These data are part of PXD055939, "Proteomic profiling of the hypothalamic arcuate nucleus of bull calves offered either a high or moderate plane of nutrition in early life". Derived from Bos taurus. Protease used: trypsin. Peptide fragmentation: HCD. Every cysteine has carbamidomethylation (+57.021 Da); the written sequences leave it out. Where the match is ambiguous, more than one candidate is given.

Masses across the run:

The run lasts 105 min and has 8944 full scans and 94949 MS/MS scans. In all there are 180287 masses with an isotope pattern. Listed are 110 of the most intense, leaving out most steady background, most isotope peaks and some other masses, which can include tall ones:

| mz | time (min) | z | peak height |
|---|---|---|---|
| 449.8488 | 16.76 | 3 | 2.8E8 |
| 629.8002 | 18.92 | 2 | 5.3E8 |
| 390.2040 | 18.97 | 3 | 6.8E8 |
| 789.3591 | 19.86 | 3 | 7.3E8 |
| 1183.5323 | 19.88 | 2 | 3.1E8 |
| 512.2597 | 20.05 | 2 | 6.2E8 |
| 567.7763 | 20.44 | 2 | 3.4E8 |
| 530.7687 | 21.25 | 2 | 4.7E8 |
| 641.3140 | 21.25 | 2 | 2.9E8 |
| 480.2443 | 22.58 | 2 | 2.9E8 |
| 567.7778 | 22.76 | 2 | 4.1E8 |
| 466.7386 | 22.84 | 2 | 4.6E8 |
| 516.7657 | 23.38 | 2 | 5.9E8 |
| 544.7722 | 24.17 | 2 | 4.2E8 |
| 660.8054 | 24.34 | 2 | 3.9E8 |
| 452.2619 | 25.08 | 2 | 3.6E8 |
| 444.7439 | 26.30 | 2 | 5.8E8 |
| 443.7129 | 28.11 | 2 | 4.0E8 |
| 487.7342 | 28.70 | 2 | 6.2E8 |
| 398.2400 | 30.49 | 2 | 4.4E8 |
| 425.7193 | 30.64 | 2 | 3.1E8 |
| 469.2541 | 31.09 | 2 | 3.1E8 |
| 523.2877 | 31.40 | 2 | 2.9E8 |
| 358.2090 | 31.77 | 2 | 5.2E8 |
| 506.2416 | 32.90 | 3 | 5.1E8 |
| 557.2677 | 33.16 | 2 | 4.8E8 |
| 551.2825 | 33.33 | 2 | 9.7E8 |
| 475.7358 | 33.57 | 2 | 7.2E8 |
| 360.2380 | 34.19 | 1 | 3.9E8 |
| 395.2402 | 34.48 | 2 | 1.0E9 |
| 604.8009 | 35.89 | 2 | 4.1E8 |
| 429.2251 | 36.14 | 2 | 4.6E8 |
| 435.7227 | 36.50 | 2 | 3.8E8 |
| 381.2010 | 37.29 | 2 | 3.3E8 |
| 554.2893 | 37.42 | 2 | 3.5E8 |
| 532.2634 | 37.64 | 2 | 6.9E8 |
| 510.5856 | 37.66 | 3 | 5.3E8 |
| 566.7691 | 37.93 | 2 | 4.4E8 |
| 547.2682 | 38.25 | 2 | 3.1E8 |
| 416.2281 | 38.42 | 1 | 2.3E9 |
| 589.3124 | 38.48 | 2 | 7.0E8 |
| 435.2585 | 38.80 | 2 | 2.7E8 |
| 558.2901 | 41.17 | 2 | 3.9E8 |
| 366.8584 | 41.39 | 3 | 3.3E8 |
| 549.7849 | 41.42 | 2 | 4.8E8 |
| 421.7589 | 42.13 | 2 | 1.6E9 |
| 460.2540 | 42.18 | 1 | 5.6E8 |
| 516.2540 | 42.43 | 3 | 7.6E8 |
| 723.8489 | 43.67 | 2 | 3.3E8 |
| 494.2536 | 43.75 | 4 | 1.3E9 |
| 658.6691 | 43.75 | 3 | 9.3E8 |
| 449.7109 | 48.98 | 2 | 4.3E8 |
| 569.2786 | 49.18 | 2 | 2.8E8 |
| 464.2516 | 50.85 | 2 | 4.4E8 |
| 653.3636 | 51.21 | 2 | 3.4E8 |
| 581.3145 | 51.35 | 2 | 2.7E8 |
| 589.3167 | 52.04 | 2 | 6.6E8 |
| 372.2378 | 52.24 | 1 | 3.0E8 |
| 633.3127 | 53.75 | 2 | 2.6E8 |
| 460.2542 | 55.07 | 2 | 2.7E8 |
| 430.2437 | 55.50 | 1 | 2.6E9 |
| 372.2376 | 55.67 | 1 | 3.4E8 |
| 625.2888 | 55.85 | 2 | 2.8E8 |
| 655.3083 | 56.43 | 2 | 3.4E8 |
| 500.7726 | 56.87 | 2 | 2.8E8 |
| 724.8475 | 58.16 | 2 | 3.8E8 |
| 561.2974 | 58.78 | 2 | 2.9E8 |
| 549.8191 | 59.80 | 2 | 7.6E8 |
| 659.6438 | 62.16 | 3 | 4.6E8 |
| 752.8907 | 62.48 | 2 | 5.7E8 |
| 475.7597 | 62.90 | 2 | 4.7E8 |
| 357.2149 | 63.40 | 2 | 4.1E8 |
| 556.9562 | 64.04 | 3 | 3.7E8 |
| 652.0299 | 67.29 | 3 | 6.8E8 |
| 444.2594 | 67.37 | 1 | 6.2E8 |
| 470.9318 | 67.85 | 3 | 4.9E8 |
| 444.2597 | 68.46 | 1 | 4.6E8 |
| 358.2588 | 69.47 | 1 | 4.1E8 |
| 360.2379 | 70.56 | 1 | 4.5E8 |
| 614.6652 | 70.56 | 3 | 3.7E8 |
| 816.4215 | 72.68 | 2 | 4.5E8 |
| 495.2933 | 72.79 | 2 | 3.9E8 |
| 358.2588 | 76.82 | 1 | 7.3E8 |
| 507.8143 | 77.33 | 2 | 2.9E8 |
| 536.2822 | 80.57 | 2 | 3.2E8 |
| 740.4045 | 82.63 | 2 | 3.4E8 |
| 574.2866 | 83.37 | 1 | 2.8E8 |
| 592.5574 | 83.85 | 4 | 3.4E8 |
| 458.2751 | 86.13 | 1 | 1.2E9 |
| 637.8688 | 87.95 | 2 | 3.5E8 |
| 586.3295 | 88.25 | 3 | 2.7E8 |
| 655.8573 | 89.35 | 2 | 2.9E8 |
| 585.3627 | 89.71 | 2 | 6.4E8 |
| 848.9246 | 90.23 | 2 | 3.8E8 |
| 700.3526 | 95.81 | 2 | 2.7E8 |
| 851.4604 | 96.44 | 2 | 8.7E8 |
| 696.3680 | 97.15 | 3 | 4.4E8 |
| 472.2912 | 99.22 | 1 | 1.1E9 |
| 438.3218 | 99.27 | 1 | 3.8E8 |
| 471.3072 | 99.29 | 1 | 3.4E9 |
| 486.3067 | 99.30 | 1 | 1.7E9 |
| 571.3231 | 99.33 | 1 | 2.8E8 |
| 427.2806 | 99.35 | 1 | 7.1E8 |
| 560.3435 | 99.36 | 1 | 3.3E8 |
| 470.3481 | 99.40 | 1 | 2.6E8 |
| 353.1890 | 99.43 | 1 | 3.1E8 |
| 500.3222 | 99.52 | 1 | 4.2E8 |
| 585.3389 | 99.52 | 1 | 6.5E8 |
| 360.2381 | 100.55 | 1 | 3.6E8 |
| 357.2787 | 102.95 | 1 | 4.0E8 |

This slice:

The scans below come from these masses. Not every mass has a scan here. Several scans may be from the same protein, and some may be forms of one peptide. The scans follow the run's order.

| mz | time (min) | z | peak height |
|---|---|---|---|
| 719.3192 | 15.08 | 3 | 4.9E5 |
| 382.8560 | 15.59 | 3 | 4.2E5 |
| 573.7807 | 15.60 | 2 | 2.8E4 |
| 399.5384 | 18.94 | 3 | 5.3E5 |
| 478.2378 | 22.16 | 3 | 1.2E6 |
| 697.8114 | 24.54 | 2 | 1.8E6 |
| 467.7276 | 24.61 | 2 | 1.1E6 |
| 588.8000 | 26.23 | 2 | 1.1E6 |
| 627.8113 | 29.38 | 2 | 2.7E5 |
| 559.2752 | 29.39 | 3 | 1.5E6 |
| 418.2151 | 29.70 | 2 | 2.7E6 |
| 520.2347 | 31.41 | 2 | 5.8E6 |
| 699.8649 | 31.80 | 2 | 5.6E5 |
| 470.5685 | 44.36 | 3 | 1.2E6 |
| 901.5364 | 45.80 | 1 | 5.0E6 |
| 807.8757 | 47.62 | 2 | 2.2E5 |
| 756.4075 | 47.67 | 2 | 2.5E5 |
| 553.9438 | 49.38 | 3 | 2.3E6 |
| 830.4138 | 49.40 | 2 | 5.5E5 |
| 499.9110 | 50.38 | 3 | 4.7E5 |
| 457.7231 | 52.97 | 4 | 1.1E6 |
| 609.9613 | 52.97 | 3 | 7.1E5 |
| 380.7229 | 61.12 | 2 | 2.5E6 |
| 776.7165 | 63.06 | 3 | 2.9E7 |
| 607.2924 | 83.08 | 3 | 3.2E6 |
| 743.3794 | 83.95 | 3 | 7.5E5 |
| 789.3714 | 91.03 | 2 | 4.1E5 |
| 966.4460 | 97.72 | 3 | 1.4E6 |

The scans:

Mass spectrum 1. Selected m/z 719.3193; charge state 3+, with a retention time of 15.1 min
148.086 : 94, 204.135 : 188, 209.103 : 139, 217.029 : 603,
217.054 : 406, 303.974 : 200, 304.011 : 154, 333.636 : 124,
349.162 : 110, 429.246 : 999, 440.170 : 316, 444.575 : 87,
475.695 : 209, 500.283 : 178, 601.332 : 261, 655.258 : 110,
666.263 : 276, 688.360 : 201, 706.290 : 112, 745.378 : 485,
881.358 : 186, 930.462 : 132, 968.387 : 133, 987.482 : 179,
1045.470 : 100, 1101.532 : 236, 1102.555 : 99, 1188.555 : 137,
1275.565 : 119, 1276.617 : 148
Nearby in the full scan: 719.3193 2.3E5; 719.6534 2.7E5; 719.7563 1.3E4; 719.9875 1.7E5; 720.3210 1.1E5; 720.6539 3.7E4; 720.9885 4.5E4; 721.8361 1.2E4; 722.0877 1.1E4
Assigned peaks:
y4	429.246
y8	745.378
b4	440.170
b6	666.263
y6	601.332
y13	1101.532
b9-H2O(2+)	475.695
y7	688.360
y2	204.135
b8	881.358
y11	987.482
y5	500.283
b2	209.103
y14	1188.555
b9	968.387
y10	930.462
b6(2+)	333.636
b15(2+)	706.290
Hits:
- AHCAPESQSSGGGGQGSTAPQGK: 99%

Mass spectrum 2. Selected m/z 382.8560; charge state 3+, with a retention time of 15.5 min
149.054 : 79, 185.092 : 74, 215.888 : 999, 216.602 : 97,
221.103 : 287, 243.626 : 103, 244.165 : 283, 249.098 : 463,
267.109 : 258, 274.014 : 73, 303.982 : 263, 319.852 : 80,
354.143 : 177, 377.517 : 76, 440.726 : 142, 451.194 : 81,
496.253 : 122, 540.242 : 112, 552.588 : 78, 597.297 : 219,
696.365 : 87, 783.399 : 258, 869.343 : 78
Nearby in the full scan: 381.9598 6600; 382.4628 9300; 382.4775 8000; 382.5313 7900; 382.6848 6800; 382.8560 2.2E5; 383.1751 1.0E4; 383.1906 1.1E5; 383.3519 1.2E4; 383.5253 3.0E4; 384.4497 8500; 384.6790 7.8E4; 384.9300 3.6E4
Assigned peaks:
b2-H2O	249.098
y2	244.165
b2	267.109
y7	783.399
y5	597.297
TDH internal	354.143
y8(2+)	440.726
y4	496.253
y6	696.365
b4	451.194
PS internal	185.092
Hits:
- EHPSVTDHPK: 99%

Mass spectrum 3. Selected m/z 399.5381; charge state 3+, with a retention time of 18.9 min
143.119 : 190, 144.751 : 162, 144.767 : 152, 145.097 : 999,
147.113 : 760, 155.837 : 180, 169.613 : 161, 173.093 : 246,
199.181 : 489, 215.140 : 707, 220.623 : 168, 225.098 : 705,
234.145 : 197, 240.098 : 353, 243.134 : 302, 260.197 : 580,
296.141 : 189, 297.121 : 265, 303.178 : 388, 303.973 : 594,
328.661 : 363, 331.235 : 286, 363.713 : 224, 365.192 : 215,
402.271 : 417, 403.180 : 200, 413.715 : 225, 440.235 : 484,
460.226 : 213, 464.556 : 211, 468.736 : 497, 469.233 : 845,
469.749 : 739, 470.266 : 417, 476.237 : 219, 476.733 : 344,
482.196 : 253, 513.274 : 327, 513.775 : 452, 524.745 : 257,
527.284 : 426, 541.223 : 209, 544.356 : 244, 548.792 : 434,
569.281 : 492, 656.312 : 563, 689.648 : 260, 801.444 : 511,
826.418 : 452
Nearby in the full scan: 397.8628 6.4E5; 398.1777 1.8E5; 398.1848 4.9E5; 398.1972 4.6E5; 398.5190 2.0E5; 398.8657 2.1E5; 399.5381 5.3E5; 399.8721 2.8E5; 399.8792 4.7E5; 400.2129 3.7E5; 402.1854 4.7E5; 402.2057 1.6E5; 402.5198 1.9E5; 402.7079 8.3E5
Assigned peaks:
y8-NH3(2+)	469.233
a2	215.140
y5	656.312
y8-H2O(2+)	468.736
y4	569.281
y3	440.235
y7	826.418
y2	303.178
y5(2+)	328.661
b2	243.134
y7(2+)	413.715
y3(2+)	220.623
Hits:
- LEQGLSEHQR: 99%

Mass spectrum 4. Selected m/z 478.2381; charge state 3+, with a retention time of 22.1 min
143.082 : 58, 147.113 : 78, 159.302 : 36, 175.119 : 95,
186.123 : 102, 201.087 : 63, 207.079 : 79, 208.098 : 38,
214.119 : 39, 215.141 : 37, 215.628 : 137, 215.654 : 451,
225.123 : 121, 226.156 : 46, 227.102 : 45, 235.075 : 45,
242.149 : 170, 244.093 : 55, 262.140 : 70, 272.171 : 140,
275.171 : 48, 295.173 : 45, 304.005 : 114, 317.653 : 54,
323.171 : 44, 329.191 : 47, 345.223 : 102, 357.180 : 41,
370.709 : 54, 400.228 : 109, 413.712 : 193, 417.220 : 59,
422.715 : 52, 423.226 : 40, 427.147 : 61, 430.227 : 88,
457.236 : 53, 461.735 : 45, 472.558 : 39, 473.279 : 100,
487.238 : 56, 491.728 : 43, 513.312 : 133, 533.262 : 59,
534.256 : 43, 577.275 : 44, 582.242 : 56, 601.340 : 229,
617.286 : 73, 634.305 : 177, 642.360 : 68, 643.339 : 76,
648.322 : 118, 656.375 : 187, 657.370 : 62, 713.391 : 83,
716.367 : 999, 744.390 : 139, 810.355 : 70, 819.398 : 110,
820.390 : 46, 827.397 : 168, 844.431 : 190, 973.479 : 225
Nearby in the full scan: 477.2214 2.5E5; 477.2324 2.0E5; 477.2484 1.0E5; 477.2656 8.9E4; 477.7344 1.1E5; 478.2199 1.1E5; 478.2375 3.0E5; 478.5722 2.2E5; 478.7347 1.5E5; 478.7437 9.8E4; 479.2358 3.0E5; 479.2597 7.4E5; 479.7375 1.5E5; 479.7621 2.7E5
Assigned peaks:
y8	973.479
y5	634.305
a2	207.079
y1	147.113
y11(2+)	643.339
y5-NH3	617.286
y4	533.262
y8(2+)	487.238
y5(2+)	317.653
y2	275.171
b2	235.075
precursor-NH3(3+)	472.558
Hits:
- M[Oxidation]SPKPELTEEQK: 90%

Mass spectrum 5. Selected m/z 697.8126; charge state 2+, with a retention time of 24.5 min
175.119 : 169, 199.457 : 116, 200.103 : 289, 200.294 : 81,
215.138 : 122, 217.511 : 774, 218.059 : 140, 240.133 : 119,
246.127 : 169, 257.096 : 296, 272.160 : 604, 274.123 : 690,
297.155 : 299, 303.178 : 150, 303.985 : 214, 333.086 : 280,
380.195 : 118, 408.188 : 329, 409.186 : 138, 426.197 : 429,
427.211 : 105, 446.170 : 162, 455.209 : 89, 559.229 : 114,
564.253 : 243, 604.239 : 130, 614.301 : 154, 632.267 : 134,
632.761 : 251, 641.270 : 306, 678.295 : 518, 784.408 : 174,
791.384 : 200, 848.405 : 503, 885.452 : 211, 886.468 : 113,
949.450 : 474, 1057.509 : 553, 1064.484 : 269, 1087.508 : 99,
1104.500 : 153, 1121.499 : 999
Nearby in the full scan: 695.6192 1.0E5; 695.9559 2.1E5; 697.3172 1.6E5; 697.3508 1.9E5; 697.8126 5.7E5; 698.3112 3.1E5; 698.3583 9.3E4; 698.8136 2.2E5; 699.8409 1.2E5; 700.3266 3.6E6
Assigned peaks:
y10	1121.499
b2	274.123
TGL internal	272.160
y10-CH4SO	1057.509
y5	678.295
y7	848.405
y8	949.450
y11(2+)	641.270
CGD internal	333.086
y9	1064.484
y11-NH3(2+)	632.761
y4	564.253
y8-CH4SO	885.452
y6	791.384
y7-CH4SO	784.408
a2	246.127
y1	175.119
b4	446.170
y5-CH4SO	614.301
y2	303.178
CG internal	218.059
y11-H2O(2+)	632.267
b6	604.239
Hits:
- LCGDTGLNNM[Oxidation]QR: 99%

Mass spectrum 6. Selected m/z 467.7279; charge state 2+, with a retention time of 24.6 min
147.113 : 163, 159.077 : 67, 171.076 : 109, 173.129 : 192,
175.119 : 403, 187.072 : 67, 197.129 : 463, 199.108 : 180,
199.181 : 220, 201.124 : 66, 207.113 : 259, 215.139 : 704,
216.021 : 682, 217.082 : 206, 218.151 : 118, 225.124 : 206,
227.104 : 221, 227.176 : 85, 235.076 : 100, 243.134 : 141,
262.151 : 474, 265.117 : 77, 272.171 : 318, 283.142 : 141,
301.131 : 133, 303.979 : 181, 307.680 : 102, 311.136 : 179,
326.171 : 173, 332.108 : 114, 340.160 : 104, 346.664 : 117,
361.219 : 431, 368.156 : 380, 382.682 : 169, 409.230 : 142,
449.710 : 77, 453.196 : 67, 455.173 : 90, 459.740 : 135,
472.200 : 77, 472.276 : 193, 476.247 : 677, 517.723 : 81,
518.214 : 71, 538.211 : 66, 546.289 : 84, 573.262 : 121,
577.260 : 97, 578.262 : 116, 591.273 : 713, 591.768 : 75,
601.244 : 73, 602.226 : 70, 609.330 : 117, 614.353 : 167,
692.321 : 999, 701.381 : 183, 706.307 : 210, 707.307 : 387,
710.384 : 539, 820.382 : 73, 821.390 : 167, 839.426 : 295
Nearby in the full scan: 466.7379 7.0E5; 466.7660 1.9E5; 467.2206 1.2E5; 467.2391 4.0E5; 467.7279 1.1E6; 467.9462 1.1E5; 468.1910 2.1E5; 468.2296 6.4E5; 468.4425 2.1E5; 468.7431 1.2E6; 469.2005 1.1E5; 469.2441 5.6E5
Assigned peaks:
y6	692.321
y5	591.273
a2	215.139
y4	476.247
y2	262.151
y3	361.219
y1	175.119
b2-H2O	225.124
b3-H2O	326.171
b2	243.134
y5-H2O	573.262
y6(2+)	346.664
TDD internal	332.108
Hits:
- ELTDDVSR: 99%

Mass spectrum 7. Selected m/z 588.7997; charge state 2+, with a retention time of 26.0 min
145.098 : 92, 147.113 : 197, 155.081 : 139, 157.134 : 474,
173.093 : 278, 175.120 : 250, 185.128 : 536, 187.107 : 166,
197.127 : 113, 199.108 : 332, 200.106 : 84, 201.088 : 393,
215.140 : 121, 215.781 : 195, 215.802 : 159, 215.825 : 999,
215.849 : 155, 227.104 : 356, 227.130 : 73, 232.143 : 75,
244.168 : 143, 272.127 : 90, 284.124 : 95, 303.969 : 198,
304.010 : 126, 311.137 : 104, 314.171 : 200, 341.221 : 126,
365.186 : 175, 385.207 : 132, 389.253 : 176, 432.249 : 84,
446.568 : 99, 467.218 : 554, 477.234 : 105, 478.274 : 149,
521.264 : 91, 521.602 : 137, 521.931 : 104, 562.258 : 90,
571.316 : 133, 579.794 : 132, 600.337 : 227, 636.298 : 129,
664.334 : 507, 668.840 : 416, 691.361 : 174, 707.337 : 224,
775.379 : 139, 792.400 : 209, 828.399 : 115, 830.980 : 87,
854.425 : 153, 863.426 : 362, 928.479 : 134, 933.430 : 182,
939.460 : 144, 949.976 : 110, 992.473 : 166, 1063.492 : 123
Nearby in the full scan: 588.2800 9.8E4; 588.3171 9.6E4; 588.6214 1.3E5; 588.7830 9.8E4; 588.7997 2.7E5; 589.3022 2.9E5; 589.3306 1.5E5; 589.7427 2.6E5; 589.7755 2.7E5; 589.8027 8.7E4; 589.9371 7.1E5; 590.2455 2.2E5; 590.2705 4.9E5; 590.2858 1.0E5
Assigned peaks:
b2	185.128
y6	664.334
a2	157.134
y8	863.426
y6-CH4SO	600.337
y7	792.400
b3	314.171
y1	147.113
y3	365.186
y9	992.473
y4	478.274
y7-NH3	775.379
y9-CH4SO	928.479
precursor-H2O(2+)	579.794
b4	385.207
y10	1063.492
AEA internal	272.127
Hits:
- LAEAQGEIAM[Oxidation]K: 99%

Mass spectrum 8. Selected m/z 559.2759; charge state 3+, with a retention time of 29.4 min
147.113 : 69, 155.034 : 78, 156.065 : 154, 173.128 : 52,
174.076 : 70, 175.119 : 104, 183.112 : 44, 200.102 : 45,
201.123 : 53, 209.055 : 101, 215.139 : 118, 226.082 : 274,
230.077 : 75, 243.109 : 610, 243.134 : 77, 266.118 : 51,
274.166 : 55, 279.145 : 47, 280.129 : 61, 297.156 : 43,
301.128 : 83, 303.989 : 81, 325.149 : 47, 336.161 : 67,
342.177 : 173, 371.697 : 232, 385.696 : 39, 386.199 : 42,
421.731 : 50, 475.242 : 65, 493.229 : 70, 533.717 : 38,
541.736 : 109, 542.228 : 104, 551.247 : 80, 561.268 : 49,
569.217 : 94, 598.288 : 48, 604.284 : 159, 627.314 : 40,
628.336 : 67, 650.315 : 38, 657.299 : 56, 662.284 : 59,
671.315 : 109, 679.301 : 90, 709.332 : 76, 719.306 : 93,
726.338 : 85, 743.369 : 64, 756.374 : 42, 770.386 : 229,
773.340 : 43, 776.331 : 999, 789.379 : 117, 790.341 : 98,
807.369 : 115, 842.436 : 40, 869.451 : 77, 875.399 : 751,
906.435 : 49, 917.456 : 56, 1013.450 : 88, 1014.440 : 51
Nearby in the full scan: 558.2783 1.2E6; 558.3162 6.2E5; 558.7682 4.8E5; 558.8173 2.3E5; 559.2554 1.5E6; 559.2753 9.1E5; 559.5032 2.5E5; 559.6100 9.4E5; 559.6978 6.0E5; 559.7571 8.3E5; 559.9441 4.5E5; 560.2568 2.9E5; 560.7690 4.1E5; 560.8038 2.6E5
Assigned peaks:
b6	770.386
a2	215.139
y6	807.369
b5	671.315
y6-NH3	790.341
y4	551.247
b2	243.134
b7	869.451
y1	147.113
b5(2+)	336.161
y6-CH4SO	743.369
y5-NH3	662.284
y7	906.435
y7-CH4SO	842.436
b6(2+)	385.696
Hits:
- LEYHQVVQQM[Oxidation]EQK: 99%
Probable second peptide in the scan: NQVGDENWR/2 at m/z 559.25, with y1 175.119, b2 243.109, b3 342.177, y3 475.242, y4 604.284, y5 719.306, y6 776.331, y7 875.399

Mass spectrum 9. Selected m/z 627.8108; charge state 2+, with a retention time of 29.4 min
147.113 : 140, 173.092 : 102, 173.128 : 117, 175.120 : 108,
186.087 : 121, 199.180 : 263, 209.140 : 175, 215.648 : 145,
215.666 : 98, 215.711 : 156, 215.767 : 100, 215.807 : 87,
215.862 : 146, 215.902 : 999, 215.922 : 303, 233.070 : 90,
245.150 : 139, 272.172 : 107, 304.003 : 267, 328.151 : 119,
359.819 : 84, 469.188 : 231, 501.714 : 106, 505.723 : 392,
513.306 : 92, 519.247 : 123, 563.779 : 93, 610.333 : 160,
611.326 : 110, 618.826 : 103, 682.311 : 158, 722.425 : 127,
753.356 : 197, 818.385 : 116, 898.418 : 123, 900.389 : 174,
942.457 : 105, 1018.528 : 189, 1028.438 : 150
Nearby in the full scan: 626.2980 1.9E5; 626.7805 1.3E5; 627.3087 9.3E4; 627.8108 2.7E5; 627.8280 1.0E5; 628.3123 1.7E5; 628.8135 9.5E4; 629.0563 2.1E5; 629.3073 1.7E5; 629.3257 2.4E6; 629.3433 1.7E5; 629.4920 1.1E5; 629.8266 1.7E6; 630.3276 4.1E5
Assigned peaks:
y8-H2O(2+)	505.723
a2	199.180
y6	753.356
y7	900.389
y5	682.311
y8	1028.438
y4	519.247
y1	175.120
Hits:
- LIQM[Oxidation]AYESQR: 99%

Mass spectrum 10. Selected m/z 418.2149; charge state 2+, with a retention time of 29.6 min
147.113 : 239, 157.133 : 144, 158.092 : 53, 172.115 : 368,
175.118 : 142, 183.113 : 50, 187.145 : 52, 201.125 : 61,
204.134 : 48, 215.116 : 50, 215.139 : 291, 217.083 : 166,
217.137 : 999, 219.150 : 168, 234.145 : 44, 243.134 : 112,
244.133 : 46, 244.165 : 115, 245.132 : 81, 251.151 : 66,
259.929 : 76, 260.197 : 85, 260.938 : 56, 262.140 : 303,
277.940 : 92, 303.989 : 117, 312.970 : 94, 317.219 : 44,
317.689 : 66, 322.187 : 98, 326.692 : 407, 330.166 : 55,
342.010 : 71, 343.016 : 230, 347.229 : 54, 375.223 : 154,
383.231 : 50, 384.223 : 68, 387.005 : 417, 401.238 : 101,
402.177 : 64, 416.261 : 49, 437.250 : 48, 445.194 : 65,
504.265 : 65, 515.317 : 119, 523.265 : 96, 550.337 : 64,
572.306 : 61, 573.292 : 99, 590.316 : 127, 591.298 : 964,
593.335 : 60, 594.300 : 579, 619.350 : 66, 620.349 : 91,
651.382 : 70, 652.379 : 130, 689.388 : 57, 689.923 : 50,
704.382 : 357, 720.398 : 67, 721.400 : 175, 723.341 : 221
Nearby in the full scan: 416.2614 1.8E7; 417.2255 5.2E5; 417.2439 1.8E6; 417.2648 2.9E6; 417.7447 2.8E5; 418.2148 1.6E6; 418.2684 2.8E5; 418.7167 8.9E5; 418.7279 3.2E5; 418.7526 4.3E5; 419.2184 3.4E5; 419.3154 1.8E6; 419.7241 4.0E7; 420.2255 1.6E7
Assigned peaks:
a2	217.137
y5	591.298
y6	704.382
y2	262.140
y1	147.113
y3	375.223
y5-H2O	573.292
b2	245.132
y4	504.265
SEID internal	445.194
ISE internal	330.166
Hits:
- MISEIDK: 99%

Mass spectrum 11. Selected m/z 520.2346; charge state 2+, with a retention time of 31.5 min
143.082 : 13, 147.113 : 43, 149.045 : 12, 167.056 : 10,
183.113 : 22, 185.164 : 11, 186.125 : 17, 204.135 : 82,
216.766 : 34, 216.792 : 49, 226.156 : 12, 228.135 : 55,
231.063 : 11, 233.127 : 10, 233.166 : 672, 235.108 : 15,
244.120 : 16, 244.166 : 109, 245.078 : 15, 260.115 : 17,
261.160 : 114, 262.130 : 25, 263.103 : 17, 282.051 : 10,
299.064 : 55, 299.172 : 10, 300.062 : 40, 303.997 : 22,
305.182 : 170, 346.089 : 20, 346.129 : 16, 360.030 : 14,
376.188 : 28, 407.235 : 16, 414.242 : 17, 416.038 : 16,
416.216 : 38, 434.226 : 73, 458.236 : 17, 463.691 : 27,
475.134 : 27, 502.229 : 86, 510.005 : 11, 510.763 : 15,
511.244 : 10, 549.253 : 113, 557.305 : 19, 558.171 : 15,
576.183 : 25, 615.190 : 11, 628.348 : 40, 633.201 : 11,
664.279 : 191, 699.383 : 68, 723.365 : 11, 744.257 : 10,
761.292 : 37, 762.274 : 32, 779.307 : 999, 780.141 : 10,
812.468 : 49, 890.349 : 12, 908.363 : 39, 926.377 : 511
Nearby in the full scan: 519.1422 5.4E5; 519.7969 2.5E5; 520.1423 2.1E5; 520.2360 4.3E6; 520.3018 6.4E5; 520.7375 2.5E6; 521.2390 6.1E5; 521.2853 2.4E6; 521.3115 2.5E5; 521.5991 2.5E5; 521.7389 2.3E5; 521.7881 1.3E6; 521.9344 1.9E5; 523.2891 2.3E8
Assigned peaks:
y7	779.307
a2	233.166
y8	926.377
y6	664.279
y3	305.182
b2	261.160
y5	549.253
y2	204.135
y4	434.226
y1	147.113
y8-H2O	908.363
y4-H2O	416.216
y7-H2O	761.292
y7-NH3	762.274
b3	376.188
DDDE internal	475.134
y8(2+)	463.691
DDD internal	346.089
FD internal	263.103
y2-H2O	186.125
DE internal	245.078
FD-CO internal	235.108
DD internal	231.063
Hits:
- LFDDDETGK: 99%

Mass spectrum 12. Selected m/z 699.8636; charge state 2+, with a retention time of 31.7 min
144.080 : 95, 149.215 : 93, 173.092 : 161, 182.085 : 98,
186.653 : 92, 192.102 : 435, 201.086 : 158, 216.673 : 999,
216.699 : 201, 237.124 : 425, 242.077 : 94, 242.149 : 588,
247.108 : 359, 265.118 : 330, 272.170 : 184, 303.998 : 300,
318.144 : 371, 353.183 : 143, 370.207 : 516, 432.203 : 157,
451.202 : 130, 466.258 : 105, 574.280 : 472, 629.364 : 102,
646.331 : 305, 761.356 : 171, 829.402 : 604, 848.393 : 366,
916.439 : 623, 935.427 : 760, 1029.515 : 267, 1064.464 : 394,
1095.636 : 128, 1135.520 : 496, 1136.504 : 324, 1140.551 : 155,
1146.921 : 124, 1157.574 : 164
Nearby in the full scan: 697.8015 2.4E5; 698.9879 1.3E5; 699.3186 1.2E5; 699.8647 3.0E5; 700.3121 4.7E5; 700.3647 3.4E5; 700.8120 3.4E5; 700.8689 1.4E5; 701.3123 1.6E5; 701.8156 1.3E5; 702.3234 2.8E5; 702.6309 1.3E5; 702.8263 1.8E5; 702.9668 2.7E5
Assigned peaks:
y10	916.439
y9	829.402
b2	242.149
b3	370.207
y6	574.280
y11	1029.515
y12	1157.574
y12-NH3	1140.551
b3-NH3	353.183
Hits:
- LQQISPSAPGGESK: 90%
Probable second peptide in the scan: YTAESSDTLCPR/2 at m/z 700.31, with b2 265.118, y2 272.170, y3 432.203, y5 646.331, y6 761.356, y7 848.393, y8 935.427, y9 1064.464

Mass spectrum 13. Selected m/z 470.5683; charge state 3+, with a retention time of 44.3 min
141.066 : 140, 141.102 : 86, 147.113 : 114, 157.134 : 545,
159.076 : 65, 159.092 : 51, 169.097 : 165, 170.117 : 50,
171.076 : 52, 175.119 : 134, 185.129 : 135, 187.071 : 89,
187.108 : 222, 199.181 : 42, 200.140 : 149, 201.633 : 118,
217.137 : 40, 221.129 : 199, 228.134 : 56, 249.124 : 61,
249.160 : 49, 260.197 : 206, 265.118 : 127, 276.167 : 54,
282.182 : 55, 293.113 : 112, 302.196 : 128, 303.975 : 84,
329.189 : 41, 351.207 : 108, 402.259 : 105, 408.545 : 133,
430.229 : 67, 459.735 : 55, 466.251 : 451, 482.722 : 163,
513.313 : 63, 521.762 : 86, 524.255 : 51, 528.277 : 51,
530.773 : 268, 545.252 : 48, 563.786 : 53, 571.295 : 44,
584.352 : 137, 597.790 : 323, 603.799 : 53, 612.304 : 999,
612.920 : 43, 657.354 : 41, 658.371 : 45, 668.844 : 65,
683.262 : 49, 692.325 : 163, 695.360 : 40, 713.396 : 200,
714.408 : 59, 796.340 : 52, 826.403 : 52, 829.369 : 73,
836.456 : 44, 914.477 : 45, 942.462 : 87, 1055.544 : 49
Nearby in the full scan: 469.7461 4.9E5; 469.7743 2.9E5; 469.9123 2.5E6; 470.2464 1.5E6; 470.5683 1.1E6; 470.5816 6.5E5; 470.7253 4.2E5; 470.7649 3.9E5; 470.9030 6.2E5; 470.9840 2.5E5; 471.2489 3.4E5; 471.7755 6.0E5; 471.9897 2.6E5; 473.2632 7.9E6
Assigned peaks:
y2	187.108
y2-H2O	169.097
y11(3+)	408.545
b2	187.071
a2	159.076
b8	826.403
immonium W	159.092
Hits:
- GEPLGVICNWPPA: 45%

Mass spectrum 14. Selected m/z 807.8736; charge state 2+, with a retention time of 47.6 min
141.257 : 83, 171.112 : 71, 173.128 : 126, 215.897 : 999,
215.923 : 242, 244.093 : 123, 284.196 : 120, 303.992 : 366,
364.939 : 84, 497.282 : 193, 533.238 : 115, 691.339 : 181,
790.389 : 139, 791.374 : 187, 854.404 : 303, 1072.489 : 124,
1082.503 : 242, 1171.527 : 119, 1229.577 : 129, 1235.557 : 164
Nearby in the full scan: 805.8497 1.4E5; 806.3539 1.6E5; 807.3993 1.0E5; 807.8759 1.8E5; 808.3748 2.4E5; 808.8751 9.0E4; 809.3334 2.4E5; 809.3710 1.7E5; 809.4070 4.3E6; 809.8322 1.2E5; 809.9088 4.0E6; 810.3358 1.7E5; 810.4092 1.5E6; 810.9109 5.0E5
Assigned peaks:
y7	854.404
y9	1082.503
y6	691.339
y10	1229.577
b5	533.238
Hits:
- AADQFDIYSSQQNK: 90%

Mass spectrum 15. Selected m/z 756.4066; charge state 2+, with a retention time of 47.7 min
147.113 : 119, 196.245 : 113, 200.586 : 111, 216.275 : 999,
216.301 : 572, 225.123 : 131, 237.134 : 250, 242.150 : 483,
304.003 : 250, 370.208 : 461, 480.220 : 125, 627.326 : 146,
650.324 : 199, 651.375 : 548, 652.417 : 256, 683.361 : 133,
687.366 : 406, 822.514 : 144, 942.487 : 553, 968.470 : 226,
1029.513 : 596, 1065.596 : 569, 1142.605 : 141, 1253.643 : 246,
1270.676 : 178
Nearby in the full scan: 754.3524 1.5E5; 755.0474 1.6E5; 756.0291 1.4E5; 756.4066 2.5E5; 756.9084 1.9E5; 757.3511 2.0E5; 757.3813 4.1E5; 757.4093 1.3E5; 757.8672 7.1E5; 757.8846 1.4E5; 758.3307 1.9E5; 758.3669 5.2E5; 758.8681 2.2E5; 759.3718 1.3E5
Against scan 12, this peptide measures about 113.09 Da heavier. The peaks in common include scan 12's b2 and b3. Moved by the same mass: scan 12's y6 to 687.366 (y7 here), y9 to 942.487 (y10 here), y10 to 1029.513 (y11 here), y11 to 1142.605 (y12 here), y12 to 1270.676 (y13 here).
Assigned peaks:
y11	1029.513
y10	942.487
b2	242.150
b3	370.208
y7	687.366
y13-NH3	1253.643
y13	1270.676
y13-NH3(2+)	627.326
y12	1142.605
b2-NH3	225.123
Hits:
- LQQISPSAPGGESKI: 90%

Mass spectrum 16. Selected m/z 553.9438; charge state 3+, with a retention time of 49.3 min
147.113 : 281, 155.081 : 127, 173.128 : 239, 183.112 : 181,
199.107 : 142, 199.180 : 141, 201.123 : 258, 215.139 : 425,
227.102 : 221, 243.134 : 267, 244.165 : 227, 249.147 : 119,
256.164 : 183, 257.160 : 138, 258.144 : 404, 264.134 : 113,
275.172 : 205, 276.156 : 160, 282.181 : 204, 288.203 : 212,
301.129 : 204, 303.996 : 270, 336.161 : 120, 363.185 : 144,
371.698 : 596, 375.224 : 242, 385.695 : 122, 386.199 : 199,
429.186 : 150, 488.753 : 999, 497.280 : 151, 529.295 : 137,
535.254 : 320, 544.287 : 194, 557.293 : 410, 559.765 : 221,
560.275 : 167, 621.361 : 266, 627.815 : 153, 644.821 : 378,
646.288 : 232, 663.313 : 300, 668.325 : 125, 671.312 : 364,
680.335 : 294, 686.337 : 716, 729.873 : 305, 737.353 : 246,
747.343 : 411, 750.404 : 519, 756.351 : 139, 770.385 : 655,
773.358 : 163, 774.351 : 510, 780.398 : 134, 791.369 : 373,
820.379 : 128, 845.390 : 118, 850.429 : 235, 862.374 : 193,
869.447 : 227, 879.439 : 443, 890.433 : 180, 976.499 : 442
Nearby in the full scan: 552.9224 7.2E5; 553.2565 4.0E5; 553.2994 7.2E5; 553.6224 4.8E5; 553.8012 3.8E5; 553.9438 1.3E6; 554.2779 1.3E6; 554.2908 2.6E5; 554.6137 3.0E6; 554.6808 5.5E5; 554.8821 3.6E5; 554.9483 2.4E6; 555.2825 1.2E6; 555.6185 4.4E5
Against scan 8, the neutral mass is about 16.00 Da lighter. Recurring here: scan 8's b2, b5, b5(2+), b6, b6(2+), b7 and y1. Moved by the same mass: scan 8's y4 to 535.254, y6 to 791.369, y7 to 890.433.
Assigned peaks:
b6	770.385
y6-NH3	774.351
a2	215.139
y2-NH3	258.144
y6	791.369
b5	671.312
y4	535.254
y5	663.313
y1	147.113
b2	243.134
y5-NH3	646.288
b7	869.447
y2	275.172
y3-H2O	386.199
y7	890.433
y6-H2O	773.358
y10(2+)	627.815
YHQ internal	429.186
y2-H2O	257.160
b6(2+)	385.695
b5(2+)	336.161
Hits:
- LEYHQVVQQMEQK: 99%
Probable second peptide in the scan: KVEEAEPEEFVVEK/3 at m/z 554.61, with y2 276.156, y3 375.224, b5 557.293, y5 621.361, b6 686.337, y6 750.404, y7 879.439, y8 976.499

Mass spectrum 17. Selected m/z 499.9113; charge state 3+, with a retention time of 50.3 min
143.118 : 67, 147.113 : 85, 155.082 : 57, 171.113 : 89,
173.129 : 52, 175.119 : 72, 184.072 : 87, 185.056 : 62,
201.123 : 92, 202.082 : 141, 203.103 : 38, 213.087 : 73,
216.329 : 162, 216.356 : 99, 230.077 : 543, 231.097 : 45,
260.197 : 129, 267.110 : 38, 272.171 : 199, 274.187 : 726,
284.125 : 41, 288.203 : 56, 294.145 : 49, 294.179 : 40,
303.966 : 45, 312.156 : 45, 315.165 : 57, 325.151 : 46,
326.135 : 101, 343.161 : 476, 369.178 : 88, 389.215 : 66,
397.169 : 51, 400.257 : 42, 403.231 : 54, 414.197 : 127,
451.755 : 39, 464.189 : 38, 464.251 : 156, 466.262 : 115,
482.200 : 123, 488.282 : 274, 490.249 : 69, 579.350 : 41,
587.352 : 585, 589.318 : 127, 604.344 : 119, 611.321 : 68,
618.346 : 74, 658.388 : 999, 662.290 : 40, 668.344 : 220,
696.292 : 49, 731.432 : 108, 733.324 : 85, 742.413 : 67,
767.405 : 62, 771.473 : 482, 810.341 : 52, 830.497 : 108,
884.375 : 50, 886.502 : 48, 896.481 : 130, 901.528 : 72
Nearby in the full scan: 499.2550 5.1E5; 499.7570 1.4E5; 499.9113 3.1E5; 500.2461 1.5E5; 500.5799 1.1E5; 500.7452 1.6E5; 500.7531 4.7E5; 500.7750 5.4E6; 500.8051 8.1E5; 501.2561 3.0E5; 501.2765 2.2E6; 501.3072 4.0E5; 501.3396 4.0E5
Assigned peaks:
y2	260.197
y5	589.318
b4	482.200
y1	147.113
y4	490.249
b7	810.341
b6	696.292
b4-H2O	464.189
b2	267.110
Hits:
- HESQVDNVVN[Deamidated]DLK: 85%

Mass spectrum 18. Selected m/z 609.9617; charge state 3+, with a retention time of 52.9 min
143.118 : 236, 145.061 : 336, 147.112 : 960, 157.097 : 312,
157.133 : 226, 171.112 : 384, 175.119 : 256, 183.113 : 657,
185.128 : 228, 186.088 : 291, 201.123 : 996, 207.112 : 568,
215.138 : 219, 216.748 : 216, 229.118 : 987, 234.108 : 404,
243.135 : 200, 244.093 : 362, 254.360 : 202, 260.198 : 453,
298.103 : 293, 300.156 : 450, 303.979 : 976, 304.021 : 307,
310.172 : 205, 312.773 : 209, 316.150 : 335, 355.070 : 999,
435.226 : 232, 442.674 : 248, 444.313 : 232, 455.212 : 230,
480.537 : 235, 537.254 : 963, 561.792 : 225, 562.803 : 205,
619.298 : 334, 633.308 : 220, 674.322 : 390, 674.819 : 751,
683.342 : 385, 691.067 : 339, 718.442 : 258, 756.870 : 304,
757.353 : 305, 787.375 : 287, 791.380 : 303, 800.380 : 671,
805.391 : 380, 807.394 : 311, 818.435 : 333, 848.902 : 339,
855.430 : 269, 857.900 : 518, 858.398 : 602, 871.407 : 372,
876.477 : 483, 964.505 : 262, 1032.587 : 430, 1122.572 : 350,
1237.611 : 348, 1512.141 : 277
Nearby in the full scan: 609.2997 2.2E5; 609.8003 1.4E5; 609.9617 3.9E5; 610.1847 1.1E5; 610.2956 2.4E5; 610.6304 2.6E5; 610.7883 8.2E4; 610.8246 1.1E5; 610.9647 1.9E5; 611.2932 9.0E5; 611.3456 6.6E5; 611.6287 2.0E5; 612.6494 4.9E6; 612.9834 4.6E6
Assigned peaks:
a2	201.123
b2	229.118
y1	147.112
y12-NH3(2+)	674.819
y14(2+)	800.380
y15(2+) isotope	858.398
y15(2+)	857.900
y2	260.198
y12-H2O(2+)	674.322
y12(2+)	683.342
y10	1122.572
y11	1237.611
y15-H2O(2+)	848.902
b3	316.150
y11(2+)	619.298
y13(2+)	756.870
y14-H2O(2+)	791.380
y8	964.505
y6	718.442
y4	444.313
y10(2+)	561.792
Hits:
- LDSFQDTGMDHHALLK: 99%

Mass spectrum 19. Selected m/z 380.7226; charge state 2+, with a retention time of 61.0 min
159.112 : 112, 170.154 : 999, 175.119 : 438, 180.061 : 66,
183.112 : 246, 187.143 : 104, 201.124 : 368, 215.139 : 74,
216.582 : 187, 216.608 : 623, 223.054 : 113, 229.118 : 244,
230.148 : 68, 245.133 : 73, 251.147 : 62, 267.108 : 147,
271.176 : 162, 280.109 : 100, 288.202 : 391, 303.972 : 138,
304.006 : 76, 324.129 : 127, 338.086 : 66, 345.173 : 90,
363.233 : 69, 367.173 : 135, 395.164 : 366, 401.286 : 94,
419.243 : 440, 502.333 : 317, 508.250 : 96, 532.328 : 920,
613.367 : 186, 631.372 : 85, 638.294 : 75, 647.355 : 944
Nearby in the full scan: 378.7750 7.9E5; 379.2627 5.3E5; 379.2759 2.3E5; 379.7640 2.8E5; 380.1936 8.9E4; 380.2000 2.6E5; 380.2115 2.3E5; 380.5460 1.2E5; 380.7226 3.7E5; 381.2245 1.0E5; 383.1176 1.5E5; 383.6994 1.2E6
Assigned peaks: no ion series assigned
Hits: none found

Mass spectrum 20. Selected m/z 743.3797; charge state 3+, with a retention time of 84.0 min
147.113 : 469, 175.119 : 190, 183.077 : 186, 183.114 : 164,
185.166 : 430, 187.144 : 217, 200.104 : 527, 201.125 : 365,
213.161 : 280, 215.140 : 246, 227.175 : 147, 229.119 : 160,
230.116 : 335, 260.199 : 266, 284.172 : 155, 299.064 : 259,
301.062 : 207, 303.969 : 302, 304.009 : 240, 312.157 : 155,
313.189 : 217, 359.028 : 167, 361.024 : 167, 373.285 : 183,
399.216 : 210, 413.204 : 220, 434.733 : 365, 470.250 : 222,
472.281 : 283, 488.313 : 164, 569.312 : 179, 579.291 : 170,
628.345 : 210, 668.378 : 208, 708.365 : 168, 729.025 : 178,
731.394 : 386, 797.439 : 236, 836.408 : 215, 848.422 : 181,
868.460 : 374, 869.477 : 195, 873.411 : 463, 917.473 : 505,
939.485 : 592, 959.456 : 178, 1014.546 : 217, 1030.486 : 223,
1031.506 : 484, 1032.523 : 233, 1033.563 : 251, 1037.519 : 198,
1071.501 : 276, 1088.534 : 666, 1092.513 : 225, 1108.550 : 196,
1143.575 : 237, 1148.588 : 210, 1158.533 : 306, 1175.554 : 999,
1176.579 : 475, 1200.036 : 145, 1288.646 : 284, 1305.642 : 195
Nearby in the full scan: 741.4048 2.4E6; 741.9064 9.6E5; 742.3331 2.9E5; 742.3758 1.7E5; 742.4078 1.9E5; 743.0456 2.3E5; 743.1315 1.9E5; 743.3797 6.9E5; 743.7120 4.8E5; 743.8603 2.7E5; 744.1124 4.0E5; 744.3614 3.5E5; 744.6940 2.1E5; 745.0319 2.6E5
Assigned peaks: no ion series assigned
Hits: not identified

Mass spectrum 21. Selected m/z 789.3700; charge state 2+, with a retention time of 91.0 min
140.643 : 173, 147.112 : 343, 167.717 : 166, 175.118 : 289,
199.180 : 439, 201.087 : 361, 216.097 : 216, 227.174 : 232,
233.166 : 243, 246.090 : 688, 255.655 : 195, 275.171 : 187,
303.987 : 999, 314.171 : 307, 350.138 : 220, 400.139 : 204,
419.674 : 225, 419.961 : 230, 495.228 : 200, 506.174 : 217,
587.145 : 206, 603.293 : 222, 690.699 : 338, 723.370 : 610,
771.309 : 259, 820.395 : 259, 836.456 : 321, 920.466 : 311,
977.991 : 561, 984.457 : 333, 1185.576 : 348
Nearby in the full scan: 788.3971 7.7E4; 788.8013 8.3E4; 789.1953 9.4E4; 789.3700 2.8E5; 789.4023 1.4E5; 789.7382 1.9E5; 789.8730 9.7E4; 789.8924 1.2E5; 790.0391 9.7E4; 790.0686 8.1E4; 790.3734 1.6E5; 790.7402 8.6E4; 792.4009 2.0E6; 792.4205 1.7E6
Assigned peaks:
b2	246.090
y6	723.370
y10	1185.576
y1	147.112
y7	836.456
y2	275.171
Hits:
- MNFSDFLTVM[Oxidation]TQK: 99%

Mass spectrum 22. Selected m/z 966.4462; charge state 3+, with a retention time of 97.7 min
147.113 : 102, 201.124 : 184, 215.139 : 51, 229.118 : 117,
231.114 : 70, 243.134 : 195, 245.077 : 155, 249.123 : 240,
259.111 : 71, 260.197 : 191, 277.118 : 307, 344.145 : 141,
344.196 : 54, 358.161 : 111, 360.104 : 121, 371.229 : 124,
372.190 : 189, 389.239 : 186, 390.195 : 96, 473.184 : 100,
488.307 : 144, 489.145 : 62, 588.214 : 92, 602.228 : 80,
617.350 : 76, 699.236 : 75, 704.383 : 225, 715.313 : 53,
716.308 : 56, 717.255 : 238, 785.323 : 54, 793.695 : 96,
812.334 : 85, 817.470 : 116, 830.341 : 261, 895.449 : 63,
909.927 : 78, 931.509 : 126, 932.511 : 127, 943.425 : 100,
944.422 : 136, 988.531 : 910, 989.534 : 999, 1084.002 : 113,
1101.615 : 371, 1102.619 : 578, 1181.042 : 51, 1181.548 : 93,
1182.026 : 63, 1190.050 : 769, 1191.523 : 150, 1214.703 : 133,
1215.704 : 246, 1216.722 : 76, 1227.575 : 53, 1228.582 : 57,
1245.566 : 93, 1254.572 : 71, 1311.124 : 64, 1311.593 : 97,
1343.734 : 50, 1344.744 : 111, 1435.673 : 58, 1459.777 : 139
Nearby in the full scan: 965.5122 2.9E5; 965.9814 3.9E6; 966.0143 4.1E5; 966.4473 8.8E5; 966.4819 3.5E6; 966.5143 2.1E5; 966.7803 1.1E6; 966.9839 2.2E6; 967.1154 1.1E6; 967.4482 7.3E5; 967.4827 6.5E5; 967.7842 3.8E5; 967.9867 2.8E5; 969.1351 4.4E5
Assigned peaks:
y19(2+)	1190.050
b2	277.118
a2	249.123
y2	260.197
b3-H2O	372.190
y3	389.239
y3-H2O	371.229
y17(2+)	1084.002
y1	147.113
b3	390.195
y19-NH3(2+)	1181.548
y20-H2O(2+)	1245.566
b2-H2O	259.111
y20(2+)	1254.572
y21(2+)	1311.124
y7	895.449
b19-NH3(2+)	1182.026
y11	1435.673
y19-H2O(2+)	1181.042
Hits:
- EFLEPDSWETLDHQQFFTEEELK: 90%

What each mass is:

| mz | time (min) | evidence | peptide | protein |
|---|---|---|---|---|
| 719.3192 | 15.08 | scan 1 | AHCAPESQSSGGGGQGSTAPQGK | PALM2 |
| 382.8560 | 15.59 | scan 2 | EHPSVTDHPK | PALM2 |
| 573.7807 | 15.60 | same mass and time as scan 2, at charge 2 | EHPSVTDHPK | PALM2 |
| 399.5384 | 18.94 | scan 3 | LEQGLSEHQR | LRSAM1 |
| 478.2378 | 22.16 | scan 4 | M[Oxidation]SPKPELTEEQK | CETN2 |
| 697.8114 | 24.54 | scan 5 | LCGDTGLNNM[Oxidation]QR | IPO5 |
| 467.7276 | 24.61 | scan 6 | ELTDDVSR | HSCB |
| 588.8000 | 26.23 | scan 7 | LAEAQGEIAM[Oxidation]K | HSCB |
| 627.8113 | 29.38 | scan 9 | LIQM[Oxidation]AYESQR | LRSAM1 |
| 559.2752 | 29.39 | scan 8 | LEYHQVVQQM[Oxidation]EQK | NUCB2 |
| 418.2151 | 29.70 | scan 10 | MISEIDK | CETN2 |
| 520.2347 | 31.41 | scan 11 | LFDDDETGK | CETN2 (or a close relative) |
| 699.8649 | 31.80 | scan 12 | LQQISPSAPGGESK | NUCB2 |
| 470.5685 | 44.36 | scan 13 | GEPLGVICNWPPA (only a guess) | DIP2B, if the peptide is right |
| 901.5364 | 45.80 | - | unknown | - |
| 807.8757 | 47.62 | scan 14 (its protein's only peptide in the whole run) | AADQFDIYSSQQNK | UPF0461 protein C5orf24 homolog (Q0II29) (rests on one peptide) |
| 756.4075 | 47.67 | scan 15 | LQQISPSAPGGESKI | NUCB2 |
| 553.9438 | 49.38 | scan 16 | LEYHQVVQQMEQK | NUCB2 |
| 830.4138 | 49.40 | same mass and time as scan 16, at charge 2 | LEYHQVVQQMEQK | NUCB2 |
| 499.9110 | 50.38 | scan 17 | HESQVDNVVN[Deamidated]DLK | REEP5 |
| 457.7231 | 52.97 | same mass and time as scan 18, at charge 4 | LDSFQDTGMDHHALLK | NUCB2 |
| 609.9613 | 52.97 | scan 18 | LDSFQDTGMDHHALLK | NUCB2 |
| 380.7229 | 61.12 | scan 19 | unknown | - |
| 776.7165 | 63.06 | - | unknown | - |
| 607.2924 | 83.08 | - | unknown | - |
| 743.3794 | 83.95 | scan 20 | unknown | - |
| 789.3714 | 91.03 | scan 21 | MNFSDFLTVM[Oxidation]TQK | CETN2 |
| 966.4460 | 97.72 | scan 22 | EFLEPDSWETLDHQQFFTEEELK | NUCB2 |

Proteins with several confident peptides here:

- Scans 1 and 2: 2 peptides of Paralemmin 2 (PALM2, F1N1T3). These scans cover residues 341-350 and 428-450 of its 912 residues.
- Scans 3 and 9: 2 peptides of E3 ubiquitin-protein ligase LRSAM1 (LRSAM1, Q08E63). These scans cover residues 306-315 and 401-410 of its 724 residues.
- Scans 4, 10, 11 and 21: 4 peptides of Centrin-2 (CETN2, Q2TBN3). These scans cover residues 19-30, 72-78, 84-96 and 112-120 of its 172 residues. 1 of the peptides could also come from a close relative.
- Scans 6 and 7: 2 peptides of Iron-sulfur cluster co-chaperone protein HscB (HSCB, A6QLM8). These scans cover residues 172-182 and 194-201 of its 235 residues.
- Scans 8, 12, 15, 16, 18 and 22: 5 peptides of Nucleobindin 2 (NUCB2, F6Q8A8). These scans cover residues 136-151, 340-362, 401-413 and 415-429 of its 429 residues.